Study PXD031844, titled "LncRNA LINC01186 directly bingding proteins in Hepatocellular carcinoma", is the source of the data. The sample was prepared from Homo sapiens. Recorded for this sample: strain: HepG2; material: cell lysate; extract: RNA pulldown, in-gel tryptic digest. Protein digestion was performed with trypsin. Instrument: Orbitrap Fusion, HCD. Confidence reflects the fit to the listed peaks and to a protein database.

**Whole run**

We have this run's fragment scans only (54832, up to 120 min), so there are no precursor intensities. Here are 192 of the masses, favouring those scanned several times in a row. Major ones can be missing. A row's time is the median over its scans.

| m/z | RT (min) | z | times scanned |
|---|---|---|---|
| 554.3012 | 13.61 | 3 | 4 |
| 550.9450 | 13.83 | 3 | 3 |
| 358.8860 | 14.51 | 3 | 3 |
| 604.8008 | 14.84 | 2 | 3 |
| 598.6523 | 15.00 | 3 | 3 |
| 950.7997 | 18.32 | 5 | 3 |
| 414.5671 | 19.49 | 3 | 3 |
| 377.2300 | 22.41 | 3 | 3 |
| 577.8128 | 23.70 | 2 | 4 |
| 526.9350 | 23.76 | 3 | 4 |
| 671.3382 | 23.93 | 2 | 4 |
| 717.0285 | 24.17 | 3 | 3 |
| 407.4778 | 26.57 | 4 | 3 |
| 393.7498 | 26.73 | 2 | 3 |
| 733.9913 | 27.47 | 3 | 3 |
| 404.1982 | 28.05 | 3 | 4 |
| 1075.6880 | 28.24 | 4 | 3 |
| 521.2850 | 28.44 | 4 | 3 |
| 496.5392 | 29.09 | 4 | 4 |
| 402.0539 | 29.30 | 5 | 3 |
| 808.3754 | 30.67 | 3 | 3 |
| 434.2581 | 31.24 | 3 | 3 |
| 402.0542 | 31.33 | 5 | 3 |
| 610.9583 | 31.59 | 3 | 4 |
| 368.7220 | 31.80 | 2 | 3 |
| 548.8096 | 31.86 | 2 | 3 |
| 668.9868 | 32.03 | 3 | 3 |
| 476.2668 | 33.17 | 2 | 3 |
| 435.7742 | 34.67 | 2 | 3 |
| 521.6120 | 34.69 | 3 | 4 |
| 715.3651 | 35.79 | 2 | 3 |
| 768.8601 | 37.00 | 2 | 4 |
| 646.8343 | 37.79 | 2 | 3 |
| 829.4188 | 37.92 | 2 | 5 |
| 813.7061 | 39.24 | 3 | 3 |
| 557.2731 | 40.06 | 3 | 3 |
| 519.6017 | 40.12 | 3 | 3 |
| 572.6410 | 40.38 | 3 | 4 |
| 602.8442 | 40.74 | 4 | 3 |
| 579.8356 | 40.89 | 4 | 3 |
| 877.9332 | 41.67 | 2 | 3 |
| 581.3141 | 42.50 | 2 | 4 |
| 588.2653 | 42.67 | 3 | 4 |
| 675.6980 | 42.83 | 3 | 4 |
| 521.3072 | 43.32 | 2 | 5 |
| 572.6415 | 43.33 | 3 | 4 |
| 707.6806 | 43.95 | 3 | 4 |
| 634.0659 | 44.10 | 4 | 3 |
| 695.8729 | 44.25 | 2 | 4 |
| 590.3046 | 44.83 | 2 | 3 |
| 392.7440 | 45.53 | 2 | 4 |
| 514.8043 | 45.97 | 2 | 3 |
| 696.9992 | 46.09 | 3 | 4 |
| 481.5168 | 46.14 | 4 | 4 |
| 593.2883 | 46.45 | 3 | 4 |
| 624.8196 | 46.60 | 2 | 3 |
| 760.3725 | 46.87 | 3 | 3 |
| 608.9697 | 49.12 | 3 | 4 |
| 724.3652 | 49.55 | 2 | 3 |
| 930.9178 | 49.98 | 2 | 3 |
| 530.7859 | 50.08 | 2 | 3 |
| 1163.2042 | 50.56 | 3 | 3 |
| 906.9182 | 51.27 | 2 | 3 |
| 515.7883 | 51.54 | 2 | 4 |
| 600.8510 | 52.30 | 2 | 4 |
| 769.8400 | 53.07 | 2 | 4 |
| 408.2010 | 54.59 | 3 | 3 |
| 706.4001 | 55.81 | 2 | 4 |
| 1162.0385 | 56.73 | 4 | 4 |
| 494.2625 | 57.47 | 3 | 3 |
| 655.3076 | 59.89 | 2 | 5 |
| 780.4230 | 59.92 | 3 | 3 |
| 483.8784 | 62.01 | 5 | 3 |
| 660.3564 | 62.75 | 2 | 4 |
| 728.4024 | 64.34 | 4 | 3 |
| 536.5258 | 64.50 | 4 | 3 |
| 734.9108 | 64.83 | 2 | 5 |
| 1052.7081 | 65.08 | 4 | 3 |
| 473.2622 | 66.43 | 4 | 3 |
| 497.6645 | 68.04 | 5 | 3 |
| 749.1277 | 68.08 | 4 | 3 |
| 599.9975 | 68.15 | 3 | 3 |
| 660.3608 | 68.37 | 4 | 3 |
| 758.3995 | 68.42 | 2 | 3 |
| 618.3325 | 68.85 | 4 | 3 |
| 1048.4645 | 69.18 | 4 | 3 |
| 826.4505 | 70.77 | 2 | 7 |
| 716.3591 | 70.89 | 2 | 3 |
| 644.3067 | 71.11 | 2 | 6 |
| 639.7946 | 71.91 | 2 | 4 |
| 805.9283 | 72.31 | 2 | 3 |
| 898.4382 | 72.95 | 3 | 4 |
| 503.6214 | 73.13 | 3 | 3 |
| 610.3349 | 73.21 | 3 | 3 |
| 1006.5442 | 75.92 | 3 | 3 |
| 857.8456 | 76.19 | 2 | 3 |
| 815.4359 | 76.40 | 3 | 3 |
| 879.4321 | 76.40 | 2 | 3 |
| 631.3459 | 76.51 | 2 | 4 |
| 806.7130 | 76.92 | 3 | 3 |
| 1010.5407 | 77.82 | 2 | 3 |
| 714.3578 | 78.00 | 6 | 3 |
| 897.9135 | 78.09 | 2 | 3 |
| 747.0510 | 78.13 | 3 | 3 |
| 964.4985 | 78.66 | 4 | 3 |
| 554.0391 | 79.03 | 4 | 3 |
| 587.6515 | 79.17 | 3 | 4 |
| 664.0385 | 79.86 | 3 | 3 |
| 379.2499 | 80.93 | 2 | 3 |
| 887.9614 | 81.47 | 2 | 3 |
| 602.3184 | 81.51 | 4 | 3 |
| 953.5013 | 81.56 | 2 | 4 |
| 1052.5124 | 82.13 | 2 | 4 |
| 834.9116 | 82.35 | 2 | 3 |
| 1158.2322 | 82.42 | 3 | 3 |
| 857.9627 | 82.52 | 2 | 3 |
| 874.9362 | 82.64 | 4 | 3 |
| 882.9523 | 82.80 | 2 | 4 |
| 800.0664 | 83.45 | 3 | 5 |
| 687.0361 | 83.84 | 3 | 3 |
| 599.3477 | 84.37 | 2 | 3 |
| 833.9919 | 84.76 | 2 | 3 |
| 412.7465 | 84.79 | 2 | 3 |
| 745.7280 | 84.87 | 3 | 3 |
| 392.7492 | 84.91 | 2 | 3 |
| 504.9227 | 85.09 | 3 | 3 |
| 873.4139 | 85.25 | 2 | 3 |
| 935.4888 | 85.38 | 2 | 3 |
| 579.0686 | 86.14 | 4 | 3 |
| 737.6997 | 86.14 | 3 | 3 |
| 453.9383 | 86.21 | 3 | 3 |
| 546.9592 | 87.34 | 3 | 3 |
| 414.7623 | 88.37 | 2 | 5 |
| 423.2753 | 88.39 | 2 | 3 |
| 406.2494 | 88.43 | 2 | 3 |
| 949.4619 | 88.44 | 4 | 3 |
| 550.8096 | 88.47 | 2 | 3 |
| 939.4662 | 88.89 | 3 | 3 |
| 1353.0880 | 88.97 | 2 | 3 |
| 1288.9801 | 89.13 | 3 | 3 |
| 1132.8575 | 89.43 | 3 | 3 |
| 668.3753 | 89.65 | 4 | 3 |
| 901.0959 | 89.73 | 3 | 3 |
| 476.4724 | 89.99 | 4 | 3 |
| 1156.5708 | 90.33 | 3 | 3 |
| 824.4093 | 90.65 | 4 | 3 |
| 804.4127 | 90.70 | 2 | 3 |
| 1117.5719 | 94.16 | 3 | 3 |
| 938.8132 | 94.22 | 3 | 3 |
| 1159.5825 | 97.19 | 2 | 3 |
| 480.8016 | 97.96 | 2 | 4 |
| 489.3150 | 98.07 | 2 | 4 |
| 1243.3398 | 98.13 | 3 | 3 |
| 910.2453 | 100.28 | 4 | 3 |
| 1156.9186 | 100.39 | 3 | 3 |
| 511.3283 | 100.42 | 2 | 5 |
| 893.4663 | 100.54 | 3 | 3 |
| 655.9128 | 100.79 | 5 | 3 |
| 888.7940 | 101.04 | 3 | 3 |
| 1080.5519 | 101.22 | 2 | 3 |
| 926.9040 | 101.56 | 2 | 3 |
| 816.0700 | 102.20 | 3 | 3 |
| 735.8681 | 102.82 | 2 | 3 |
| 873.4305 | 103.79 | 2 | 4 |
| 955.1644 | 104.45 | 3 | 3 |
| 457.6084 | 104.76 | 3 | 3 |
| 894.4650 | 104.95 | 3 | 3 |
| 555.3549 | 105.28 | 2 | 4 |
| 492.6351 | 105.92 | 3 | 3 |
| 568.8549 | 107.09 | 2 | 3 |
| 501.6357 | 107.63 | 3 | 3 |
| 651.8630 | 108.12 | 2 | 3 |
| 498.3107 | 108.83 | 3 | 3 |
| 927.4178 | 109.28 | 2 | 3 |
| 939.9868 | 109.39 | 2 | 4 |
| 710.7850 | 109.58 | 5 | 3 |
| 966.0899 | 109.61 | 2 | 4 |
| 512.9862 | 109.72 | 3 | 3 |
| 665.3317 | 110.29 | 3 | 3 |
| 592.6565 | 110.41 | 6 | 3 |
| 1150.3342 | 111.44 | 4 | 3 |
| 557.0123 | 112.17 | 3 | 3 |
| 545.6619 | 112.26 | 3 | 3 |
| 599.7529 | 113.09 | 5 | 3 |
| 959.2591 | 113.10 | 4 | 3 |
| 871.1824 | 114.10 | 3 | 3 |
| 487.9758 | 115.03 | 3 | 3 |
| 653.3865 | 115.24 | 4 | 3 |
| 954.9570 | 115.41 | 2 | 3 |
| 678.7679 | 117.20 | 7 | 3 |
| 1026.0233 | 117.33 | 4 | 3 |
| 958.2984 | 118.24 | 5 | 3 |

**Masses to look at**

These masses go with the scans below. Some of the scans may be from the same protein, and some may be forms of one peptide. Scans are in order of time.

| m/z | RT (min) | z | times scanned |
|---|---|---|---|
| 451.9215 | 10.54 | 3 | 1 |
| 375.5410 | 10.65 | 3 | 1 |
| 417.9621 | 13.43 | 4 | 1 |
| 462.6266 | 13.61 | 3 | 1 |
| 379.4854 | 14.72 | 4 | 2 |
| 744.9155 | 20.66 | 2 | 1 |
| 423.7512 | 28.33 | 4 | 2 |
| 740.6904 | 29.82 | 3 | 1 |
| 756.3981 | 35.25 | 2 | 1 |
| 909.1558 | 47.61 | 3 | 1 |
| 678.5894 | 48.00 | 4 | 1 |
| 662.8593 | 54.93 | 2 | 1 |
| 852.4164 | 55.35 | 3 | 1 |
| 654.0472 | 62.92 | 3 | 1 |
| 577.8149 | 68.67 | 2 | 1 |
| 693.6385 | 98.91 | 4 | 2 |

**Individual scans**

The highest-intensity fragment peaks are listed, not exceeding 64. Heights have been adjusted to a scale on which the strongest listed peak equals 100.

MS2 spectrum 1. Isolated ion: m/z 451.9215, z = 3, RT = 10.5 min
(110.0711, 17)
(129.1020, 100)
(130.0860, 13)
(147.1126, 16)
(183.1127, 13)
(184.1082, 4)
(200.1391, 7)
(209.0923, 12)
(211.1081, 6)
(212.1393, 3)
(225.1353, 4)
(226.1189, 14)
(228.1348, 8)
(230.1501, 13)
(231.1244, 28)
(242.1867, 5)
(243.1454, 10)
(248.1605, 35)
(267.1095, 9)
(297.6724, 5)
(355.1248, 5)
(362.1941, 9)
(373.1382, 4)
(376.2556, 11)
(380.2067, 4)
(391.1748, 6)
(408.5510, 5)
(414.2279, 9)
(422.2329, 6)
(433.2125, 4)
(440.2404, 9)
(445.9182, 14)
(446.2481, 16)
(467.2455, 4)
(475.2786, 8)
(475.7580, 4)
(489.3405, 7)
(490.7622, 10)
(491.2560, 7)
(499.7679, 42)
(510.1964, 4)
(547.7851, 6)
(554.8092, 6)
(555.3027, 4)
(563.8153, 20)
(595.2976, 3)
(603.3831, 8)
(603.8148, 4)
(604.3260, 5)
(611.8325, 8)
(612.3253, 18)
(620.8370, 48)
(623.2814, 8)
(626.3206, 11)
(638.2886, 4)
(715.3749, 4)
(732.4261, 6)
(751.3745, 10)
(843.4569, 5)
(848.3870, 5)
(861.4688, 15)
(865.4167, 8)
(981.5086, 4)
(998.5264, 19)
Peaks accounted for:
mz,ion
147.1126,y1 +K
248.1605,y2 +T
376.2556,y3 +K
489.3405,y4 +L
603.3831,y5 +N
732.4261,y6 +E
861.4688,y7 +E
998.5264,y8 +H
499.7679,y8²⁺
563.8153,y9²⁺ +K
620.8370,y10²⁺ +N
414.2279,y10³⁺
228.1348,b2 +LN
751.3745,b6
865.4167,b7 +N
433.2125,b7²⁺
604.3260,b10²⁺ +LKT
129.1020,y1-H2O
130.0860,y1-NH3
230.1501,y2-H2O
843.4569,y7-H2O
422.2329,y7-H2O²⁺
981.5086,y8-NH3
490.7622,y8-H2O²⁺
491.2560,y8-NH3²⁺
554.8092,y9-H2O²⁺
555.3027,y9-NH3²⁺
611.8325,y10-H2O²⁺
612.3253,y10-NH3²⁺
211.1081,b2-NH3
475.2786,b4-H2O
848.3870,b7-NH3
200.1391,a2
445.9182,parent-H2O³⁺
446.2481,parent-NH3³⁺
242.1867,internal-LK
243.1454,internal-NK
267.1095,internal-HE
355.1248,internal-EEN-H2O
373.1382,internal-EEN
380.2067,internal-NKH
510.1964,internal-HEEN
110.0711,imm(H)
First choice: LNKHEENLKTK (prob. 0.99)

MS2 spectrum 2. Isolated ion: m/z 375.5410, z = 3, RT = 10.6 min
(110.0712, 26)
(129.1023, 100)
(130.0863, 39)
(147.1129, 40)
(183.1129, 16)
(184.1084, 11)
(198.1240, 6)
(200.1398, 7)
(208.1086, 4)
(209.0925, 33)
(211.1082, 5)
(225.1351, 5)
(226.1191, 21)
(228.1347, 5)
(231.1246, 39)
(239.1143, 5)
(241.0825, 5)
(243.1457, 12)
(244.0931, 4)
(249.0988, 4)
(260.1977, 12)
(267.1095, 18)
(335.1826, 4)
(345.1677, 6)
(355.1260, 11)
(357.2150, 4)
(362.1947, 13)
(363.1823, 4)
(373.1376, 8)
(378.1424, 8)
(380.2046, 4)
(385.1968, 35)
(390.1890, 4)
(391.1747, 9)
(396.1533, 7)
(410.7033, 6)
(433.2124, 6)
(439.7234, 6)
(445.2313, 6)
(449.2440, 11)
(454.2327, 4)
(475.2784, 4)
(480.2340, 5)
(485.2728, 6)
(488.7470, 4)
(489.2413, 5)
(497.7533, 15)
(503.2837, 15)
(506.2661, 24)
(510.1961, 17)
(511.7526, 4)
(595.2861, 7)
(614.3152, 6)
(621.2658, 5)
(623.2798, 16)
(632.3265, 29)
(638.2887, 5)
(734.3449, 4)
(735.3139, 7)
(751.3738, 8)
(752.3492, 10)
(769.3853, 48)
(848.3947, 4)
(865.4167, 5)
Against scan 1, this peptide measures about 229.14 Da lighter. Recurring here: scan 1's b2, b6, b7, b7²⁺ and y1. Moved by the same mass, divided by the ion's charge: scan 1's y4 to 260.1977 (y2 here), y6 to 503.2837 (y4 here), y7 to 632.3265 (y5 here), y8 to 769.3853 (y6 here), y8²⁺ to 385.1968 (y6²⁺ here).
Peaks accounted for:
mz,ion
147.1129,y1 +K
260.1977,y2 +L
503.2837,y4 +EN
632.3265,y5 +E
769.3853,y6 +H
385.1968,y6²⁺
449.2440,y7²⁺ +K
506.2661,y8²⁺ +N
228.1347,b2 +LN
751.3738,b6
865.4167,b7 +N
433.2124,b7²⁺
129.1023,y1-H2O
130.0863,y1-NH3
357.2150,y3-NH3
485.2728,y4-H2O
614.3152,y5-H2O
497.7533,y8-NH3²⁺
211.1082,b2-NH3
475.2784,b4-H2O
734.3449,b6-NH3
848.3947,b7-NH3
200.1398,a2
239.1143,internal-HE-CO
243.1457,internal-NK
244.0931,internal-EN
249.0988,internal-HE-H2O
267.1095,internal-HE
355.1260,internal-EEN-H2O
373.1376,internal-EEN
378.1424,internal-HEE-H2O
380.2046,internal-NKH
396.1533,internal-HEE
510.1961,internal-HEEN
110.0712,imm(H)
First choice: LNKHEENLK (prob. 0.99)

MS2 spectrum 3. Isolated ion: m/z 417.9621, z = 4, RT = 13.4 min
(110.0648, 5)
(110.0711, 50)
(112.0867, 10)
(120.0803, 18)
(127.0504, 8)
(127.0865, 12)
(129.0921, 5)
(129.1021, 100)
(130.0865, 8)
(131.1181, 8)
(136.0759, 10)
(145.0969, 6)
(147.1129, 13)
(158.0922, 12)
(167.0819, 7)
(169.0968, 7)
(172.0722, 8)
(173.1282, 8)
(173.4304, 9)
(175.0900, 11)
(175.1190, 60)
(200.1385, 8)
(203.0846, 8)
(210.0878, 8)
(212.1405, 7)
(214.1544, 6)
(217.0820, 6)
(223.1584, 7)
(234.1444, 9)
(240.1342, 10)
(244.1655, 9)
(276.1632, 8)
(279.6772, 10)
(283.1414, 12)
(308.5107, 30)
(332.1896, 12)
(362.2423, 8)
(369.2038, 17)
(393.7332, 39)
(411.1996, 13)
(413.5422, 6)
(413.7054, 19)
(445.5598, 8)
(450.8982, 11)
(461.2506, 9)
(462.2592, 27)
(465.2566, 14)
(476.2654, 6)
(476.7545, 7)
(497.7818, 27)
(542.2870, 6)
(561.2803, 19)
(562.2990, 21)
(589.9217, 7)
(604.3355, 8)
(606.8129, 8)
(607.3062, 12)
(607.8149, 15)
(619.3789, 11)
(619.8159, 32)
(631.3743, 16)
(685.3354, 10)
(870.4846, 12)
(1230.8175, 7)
Peaks accounted for:
mz,ion
175.1190,y1 +R
279.6772,y4²⁺ +QVR
393.7332,y6²⁺ +ID
462.2592,y7²⁺ +H
308.5107,y7³⁺
497.7818,y8²⁺ +A
332.1896,y8³⁺
562.2990,y9²⁺ +E
619.8159,y10²⁺ +D
413.5422,y10³⁺
685.3354,y11²⁺ +M
158.0922,y1-NH3
169.0968,b2-NH3
283.1414,b3-NH3
413.7054,parent-NH3⁴⁺
172.0722,internal-GN
110.0711,imm(H)
112.0867,imm(R-NH3)
First choice: KGNMDEAHIDQVRR (prob. 0.99)

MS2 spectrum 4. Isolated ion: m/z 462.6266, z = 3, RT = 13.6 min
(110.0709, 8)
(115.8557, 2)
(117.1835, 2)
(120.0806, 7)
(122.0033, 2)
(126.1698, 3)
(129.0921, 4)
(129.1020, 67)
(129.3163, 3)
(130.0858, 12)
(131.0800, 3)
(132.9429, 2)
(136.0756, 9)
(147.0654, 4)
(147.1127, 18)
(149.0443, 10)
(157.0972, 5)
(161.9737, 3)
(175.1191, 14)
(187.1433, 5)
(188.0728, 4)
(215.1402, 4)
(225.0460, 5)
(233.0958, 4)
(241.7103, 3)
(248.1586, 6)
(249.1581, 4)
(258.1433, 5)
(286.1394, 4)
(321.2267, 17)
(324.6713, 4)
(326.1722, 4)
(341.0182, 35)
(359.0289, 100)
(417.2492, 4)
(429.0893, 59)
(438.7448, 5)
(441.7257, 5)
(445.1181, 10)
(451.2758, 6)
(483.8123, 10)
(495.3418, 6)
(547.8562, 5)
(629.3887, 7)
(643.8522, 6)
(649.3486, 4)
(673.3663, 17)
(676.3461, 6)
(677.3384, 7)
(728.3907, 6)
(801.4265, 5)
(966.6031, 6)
Peaks accounted for:
mz,ion
147.1127,y1 +K
321.2267,y5²⁺
966.6031,y8 +PLD
483.8123,y8²⁺
547.8562,y9²⁺ +K
629.3887,y10²⁺ +Y
129.1020,y1-H2O
130.0858,y1-NH3
136.0756,imm(Y)
First choice: KYKPLDLRPKK (prob. 0.99)

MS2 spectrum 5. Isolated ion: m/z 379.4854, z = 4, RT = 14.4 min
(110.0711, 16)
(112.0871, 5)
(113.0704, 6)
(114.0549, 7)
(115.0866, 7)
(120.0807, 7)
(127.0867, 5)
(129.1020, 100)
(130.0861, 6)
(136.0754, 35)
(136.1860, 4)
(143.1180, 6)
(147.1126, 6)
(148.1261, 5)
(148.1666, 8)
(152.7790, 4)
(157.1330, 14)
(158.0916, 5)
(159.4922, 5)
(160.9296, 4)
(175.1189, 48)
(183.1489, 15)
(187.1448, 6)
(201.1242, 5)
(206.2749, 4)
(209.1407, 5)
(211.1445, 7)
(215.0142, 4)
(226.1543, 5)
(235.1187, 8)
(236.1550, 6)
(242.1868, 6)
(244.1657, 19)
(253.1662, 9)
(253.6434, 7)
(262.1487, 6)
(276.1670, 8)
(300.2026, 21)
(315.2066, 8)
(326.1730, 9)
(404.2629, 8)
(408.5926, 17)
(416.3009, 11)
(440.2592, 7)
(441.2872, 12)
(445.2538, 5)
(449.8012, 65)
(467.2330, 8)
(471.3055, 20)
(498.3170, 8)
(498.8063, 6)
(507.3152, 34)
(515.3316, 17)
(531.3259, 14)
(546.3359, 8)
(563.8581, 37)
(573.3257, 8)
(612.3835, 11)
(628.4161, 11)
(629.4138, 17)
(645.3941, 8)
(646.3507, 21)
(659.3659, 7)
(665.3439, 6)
Peaks accounted for:
mz,ion
175.1189,y1 +R
276.1670,y2 +T
404.2629,y3 +K
629.4138,y5 +PK
315.2066,y5²⁺
449.8012,y7²⁺ +LR
300.2026,y7³⁺
507.3152,y8²⁺ +D
563.8581,y9²⁺ +L
612.3835,y10²⁺ +P
408.5926,y10³⁺
158.0916,y1-NH3
515.3316,y4-NH3
441.2872,y7-NH3²⁺
498.8063,y8-NH3²⁺
183.1489,internal-PL-CO
211.1445,internal-PL
226.1543,internal-KP
326.1730,internal-PLD
112.0871,imm(R-NH3)
136.0754,imm(Y)
First choice: YKPLDLRPKKTR (prob. 0.99)

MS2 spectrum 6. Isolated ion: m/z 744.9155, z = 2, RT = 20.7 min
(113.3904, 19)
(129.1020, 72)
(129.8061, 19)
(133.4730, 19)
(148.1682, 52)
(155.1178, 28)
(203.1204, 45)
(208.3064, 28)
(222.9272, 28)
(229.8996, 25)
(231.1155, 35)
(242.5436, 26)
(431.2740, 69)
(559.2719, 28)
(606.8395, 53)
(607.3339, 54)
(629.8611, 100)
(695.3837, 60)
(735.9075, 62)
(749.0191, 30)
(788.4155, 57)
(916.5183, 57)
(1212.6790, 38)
Peaks accounted for:
mz,ion
431.2740,y3 +KQR
788.4155,y6 +LED
916.5183,y7 +K
629.8611,y11²⁺
695.3837,y12²⁺ +M
231.1155,b2 +VM
203.1204,a2
735.9075,parent-H2O²⁺
First choice: VMAGTLKLEDKQR (prob. 0.90)

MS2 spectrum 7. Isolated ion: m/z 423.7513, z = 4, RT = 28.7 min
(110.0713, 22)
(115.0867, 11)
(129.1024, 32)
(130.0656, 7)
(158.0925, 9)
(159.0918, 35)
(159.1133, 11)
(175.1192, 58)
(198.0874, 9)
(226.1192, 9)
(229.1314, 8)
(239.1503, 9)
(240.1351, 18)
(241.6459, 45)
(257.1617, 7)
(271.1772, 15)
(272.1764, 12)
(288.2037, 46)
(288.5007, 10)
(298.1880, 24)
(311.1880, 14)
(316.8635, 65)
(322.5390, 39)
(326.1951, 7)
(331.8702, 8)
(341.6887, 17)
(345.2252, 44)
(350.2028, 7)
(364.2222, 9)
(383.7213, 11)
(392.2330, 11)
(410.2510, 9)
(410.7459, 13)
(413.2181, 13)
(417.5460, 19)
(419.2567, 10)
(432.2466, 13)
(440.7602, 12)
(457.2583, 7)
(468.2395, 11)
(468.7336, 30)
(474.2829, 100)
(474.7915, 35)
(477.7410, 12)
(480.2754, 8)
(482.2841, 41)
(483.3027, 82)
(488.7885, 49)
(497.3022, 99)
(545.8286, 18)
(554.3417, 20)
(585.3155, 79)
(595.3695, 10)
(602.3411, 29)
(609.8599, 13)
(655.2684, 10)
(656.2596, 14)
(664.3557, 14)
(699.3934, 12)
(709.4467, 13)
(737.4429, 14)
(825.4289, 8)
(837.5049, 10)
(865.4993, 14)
Peaks accounted for:
mz,ion
175.1192,y1 +R
288.2037,y2 +I
474.2829,y3 +W
602.3411,y4 +Q
699.3934,y5 +P
350.2028,y5²⁺
257.1617,b2 +KQ
392.2330,b6²⁺
440.7602,b7²⁺ +P
497.3022,b8²⁺ +I
331.8702,b8³⁺
545.8286,b9²⁺ +P
364.2222,b9³⁺
609.8599,b10²⁺ +Q
158.0925,y1-NH3
271.1772,y2-NH3
457.2583,y3-NH3
229.1314,y3-NH3²⁺
585.3155,y4-NH3
341.6887,y5-NH3²⁺
239.1503,b2-H2O
240.1351,b2-NH3
383.7213,b6-NH3²⁺
432.2466,b7-NH3²⁺
488.7885,b8-NH3²⁺
226.1192,internal-PQ
159.0918,imm(W)
First choice: KQKQNRPIPQWIR (prob. 0.99)

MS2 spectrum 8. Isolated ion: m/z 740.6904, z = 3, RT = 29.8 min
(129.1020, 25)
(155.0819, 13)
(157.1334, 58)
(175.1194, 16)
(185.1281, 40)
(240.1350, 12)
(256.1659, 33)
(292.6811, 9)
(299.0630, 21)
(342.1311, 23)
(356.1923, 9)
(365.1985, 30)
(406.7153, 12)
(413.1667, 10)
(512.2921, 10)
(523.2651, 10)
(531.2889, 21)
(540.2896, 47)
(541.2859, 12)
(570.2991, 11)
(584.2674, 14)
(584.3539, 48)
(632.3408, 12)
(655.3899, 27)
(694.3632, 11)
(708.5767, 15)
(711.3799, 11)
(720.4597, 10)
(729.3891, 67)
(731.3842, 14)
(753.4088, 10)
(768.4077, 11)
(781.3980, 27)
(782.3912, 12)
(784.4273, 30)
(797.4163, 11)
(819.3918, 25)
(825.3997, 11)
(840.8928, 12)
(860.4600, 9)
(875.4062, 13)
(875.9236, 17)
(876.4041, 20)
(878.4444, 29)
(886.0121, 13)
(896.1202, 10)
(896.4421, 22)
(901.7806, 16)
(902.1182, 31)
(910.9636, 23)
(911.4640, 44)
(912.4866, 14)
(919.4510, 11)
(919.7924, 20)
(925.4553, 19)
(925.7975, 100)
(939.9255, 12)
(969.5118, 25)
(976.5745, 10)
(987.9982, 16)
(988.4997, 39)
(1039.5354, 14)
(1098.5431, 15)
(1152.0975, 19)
Peaks accounted for:
mz,ion
175.1194,y1 +R
584.3539,y6
292.6811,y6²⁺
655.3899,y7 +A
784.4273,y8 +E
912.4866,y10 +GA
969.5118,y11 +G
1098.5431,y12 +E
840.8928,y18²⁺
876.4041,y19²⁺ +A
540.2896,b5
694.3632,b7 +PG
781.3980,b8 +S
878.4444,b9 +P
523.2651,b5-NH3
512.2921,a5
240.1350,internal-APA
342.1311,internal-PDE
First choice: QRSPAPGSPDEEGGAEAPAAGIR (prob. 0.99)

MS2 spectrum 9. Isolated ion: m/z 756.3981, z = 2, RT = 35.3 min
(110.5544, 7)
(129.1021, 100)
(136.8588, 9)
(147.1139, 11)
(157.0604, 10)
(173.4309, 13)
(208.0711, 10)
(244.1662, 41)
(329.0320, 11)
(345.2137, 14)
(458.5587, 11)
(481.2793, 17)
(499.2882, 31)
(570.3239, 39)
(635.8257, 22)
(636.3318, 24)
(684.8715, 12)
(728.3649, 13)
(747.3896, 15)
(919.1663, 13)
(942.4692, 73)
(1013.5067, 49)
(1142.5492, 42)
Peaks accounted for:
mz,ion
147.1139,y1 +K
244.1662,y2 +P
345.2137,y3 +T
942.4692,y8
1013.5067,y9 +A
1142.5492,y10 +E
635.8257,y11²⁺ +K
499.2882,b5
570.3239,b6 +A
129.1021,y1-H2O
481.2793,b5-H2O
747.3896,parent-H2O²⁺
636.3318,y11²⁺ isotope
First choice: AGLKEAPEGWQTPK (prob. 0.99)

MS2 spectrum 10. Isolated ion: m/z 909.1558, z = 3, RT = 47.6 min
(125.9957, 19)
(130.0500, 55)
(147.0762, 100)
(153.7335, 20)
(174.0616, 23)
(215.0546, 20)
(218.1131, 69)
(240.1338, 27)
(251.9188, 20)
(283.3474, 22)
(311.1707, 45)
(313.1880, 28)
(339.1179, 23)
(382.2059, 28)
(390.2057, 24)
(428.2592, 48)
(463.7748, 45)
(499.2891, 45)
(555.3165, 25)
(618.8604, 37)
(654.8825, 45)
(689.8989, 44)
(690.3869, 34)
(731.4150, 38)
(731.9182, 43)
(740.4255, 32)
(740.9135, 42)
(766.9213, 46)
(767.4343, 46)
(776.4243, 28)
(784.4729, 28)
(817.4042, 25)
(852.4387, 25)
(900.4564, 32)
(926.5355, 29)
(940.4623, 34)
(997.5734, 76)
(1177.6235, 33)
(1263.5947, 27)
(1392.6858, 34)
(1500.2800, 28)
Peaks accounted for:
mz,ion
147.0762,y1 +Q
218.1131,y2 +A
390.2057,y4 +TA
784.4729,b9
428.2592,b10²⁺ +A
926.5355,b11 +A
463.7748,b11²⁺
997.5734,b12 +A
499.2891,b12²⁺
618.8604,b15²⁺ +PAA
689.8989,b17²⁺ +AA
740.4255,b18²⁺ +T
130.0500,y1-NH3
313.1880,b7-NH3²⁺
767.4343,b9-NH3
731.4150,b18-H2O²⁺
731.9182,b18-NH3²⁺
766.9213,b19-H2O²⁺
240.1338,internal-AAP
311.1707,internal-AAAP
First choice: KTKAAAAAAAAAPAAAATAPTTAATTAATAAQ (prob. 0.90)

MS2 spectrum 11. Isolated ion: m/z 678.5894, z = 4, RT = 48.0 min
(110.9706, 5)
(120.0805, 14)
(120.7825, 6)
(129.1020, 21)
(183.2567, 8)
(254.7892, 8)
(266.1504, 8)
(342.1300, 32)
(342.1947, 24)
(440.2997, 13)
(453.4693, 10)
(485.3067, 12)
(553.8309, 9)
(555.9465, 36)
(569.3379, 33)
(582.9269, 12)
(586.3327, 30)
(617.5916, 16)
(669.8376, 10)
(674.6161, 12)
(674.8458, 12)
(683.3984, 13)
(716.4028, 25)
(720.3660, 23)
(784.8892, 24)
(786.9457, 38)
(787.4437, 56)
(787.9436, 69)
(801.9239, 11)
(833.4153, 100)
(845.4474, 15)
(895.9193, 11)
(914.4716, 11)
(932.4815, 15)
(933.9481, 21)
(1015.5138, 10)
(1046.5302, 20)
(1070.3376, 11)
Peaks accounted for:
mz,ion
586.3327,y5
342.1947,y6²⁺ +P
720.3660,y13²⁺
784.8892,y14²⁺ +E
833.4153,y15²⁺ +P
555.9465,y15³⁺
933.9481,y17²⁺ +SN
440.2997,b4
569.3379,b5 +E
716.4028,b6 +F
845.4474,b7 +E
932.4815,b8 +S
1046.5302,b9 +N
914.4716,b8-H2O
120.0805,imm(F)
First choice: RALVEFESNPEETREPGSPPSVQR (prob. 0.90)

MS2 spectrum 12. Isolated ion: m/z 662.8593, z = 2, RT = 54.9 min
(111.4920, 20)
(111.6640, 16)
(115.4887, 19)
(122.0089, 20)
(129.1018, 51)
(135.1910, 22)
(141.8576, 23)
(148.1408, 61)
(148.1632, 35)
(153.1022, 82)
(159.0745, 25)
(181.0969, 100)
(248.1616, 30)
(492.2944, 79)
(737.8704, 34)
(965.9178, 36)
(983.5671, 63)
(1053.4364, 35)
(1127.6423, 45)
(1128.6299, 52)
Peaks accounted for: -
First choice: unidentified

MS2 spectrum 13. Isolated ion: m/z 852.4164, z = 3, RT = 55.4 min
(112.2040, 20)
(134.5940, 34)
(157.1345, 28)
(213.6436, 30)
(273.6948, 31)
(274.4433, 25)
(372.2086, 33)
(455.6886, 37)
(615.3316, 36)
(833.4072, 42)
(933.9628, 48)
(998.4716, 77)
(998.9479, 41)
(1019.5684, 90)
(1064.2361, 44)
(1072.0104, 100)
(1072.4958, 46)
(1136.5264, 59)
Peaks accounted for:
mz,ion
833.4072,y15²⁺
933.9628,y17²⁺ +SN
998.4716,y18²⁺ +E
1072.0104,y19²⁺ +F
1136.5264,y20²⁺ +E
157.1345,a2
First choice: ALVEFESNPEETREPGSPPSVQR (prob. 0.60)

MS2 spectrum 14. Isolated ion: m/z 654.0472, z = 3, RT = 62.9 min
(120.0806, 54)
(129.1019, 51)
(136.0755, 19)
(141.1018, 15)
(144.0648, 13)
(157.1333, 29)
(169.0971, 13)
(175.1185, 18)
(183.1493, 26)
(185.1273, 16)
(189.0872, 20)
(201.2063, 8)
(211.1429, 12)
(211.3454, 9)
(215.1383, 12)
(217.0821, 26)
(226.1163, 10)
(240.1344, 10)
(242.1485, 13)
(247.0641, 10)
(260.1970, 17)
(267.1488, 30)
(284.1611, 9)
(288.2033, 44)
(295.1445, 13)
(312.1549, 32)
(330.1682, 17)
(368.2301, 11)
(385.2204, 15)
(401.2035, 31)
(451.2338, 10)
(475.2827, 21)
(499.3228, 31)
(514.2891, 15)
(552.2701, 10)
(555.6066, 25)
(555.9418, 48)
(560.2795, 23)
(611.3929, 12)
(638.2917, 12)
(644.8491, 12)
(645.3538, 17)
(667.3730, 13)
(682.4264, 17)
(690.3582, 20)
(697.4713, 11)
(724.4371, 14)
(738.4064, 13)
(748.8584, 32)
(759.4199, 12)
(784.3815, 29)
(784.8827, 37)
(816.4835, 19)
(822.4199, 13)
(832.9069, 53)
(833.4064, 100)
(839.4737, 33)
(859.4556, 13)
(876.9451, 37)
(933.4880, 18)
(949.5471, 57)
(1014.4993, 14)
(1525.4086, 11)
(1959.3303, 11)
Peaks accounted for:
mz,ion
260.1970,y2 +KI
499.3228,y5 +PAA
949.5471,y9
475.2827,y9²⁺
217.0821,b2 +DT
330.1682,b3 +L
401.2035,b4 +A
514.2891,b5 +L
667.3730,b12²⁺
312.1549,b3-H2O
738.4064,b7-NH3
189.0872,a2
240.1344,internal-PAA
368.2301,internal-PAAK
385.2204,internal-QKQ
451.2338,internal-QPPQ
First choice: DTLALLQKQPPQQPAAKI (prob. 0.90)

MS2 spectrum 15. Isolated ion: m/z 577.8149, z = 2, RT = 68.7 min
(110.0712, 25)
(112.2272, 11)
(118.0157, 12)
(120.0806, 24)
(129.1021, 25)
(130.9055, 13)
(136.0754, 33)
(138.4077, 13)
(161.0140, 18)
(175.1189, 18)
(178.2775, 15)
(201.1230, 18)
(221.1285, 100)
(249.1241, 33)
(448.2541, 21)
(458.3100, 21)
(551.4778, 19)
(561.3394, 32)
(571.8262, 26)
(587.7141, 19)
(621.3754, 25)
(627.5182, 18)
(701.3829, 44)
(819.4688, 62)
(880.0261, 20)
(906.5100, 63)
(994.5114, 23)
Peaks accounted for:
mz,ion
175.1189,y1 +R
458.3100,y4 +GLL
621.3754,y5 +Y
819.4688,y7 +PT
906.5100,y8 +S
249.1241,b2 +TF
221.1285,a2
120.0806,imm(F)
136.0754,imm(Y)
First choice: TFSPTYGLLR (prob. 0.99)

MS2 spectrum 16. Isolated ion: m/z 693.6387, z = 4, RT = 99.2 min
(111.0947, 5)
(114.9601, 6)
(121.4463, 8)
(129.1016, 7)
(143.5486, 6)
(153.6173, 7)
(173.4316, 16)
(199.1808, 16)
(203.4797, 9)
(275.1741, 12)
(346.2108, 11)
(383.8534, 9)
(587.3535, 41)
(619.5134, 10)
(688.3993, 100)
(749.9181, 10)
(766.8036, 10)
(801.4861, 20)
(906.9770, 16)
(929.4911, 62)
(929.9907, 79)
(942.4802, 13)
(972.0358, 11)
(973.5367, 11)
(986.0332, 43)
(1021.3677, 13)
Peaks accounted for:
mz,ion
275.1741,y3 +GAK
346.2108,y4 +A
587.3535,y7 +GLA
688.3993,y8 +T
801.4861,y9 +I
749.9181,b13²⁺
929.4911,b17²⁺
986.0332,b18²⁺ +L
129.1016,y1-H2O
199.1808,a2
929.9907,b17²⁺ isotope
First choice: ILESDRKEPLFGISTGNLITGLAAGAK (prob. 0.90)

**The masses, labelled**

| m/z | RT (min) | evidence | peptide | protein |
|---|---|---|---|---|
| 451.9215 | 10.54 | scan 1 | LNKHEENLKTK | RPL35 |
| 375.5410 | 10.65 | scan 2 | LNKHEENLK | RPL35 |
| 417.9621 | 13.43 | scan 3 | KGNMDEAHIDQVRR | KNOP1 |
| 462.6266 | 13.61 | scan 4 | KYKPLDLRPKK | RPL35 |
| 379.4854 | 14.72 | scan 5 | YKPLDLRPKKTR | RPL35 |
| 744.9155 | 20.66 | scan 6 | VMAGTLKLEDKQR | PES1 |
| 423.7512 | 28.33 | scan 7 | KQKQNRPIPQWIR | RPL39P5 (or a close relative) |
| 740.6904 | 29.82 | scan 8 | QRSPAPGSPDEEGGAEAPAAGIR | SYNM |
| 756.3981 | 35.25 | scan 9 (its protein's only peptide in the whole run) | AGLKEAPEGWQTPK | AURKAIP1 (rests on one peptide) |
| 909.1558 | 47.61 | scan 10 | KTKAAAAAAAAAPAAAATAPTTAATTAATAAQ | SRP14 |
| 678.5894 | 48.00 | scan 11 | RALVEFESNPEETREPGSPPSVQR | CCDC86 |
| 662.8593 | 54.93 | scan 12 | not assigned | - |
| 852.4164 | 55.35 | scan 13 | ALVEFESNPEETREPGSPPSVQR (uncertain) | CCDC86, if the peptide is right |
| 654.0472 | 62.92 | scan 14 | DTLALLQKQPPQQPAAKI | CCDC86 |
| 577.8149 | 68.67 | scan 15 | TFSPTYGLLR | SYNM |
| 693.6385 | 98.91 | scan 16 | ILESDRKEPLFGISTGNLITGLAAGAK | CPS1 |

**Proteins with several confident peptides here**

- Scans 1, 2, 4 and 5: 4 peptides of Large ribosomal subunit protein uL29 (RPL35, P42766). These scans cover residues 77-89 and 95-105 of its 123 residues.
- Scans 8 and 15: 2 peptides of Synemin (SYNM, O15061). These scans cover residues 427-436 and 1042-1064 of its 1565 residues.
- Scans 11 and 14: 2 peptides of Coiled-coil domain-containing protein 86 (CCDC86, Q9H6F5). These scans cover residues 30-53 and 343-360 of its 360 residues. Scan 13 may belong here too.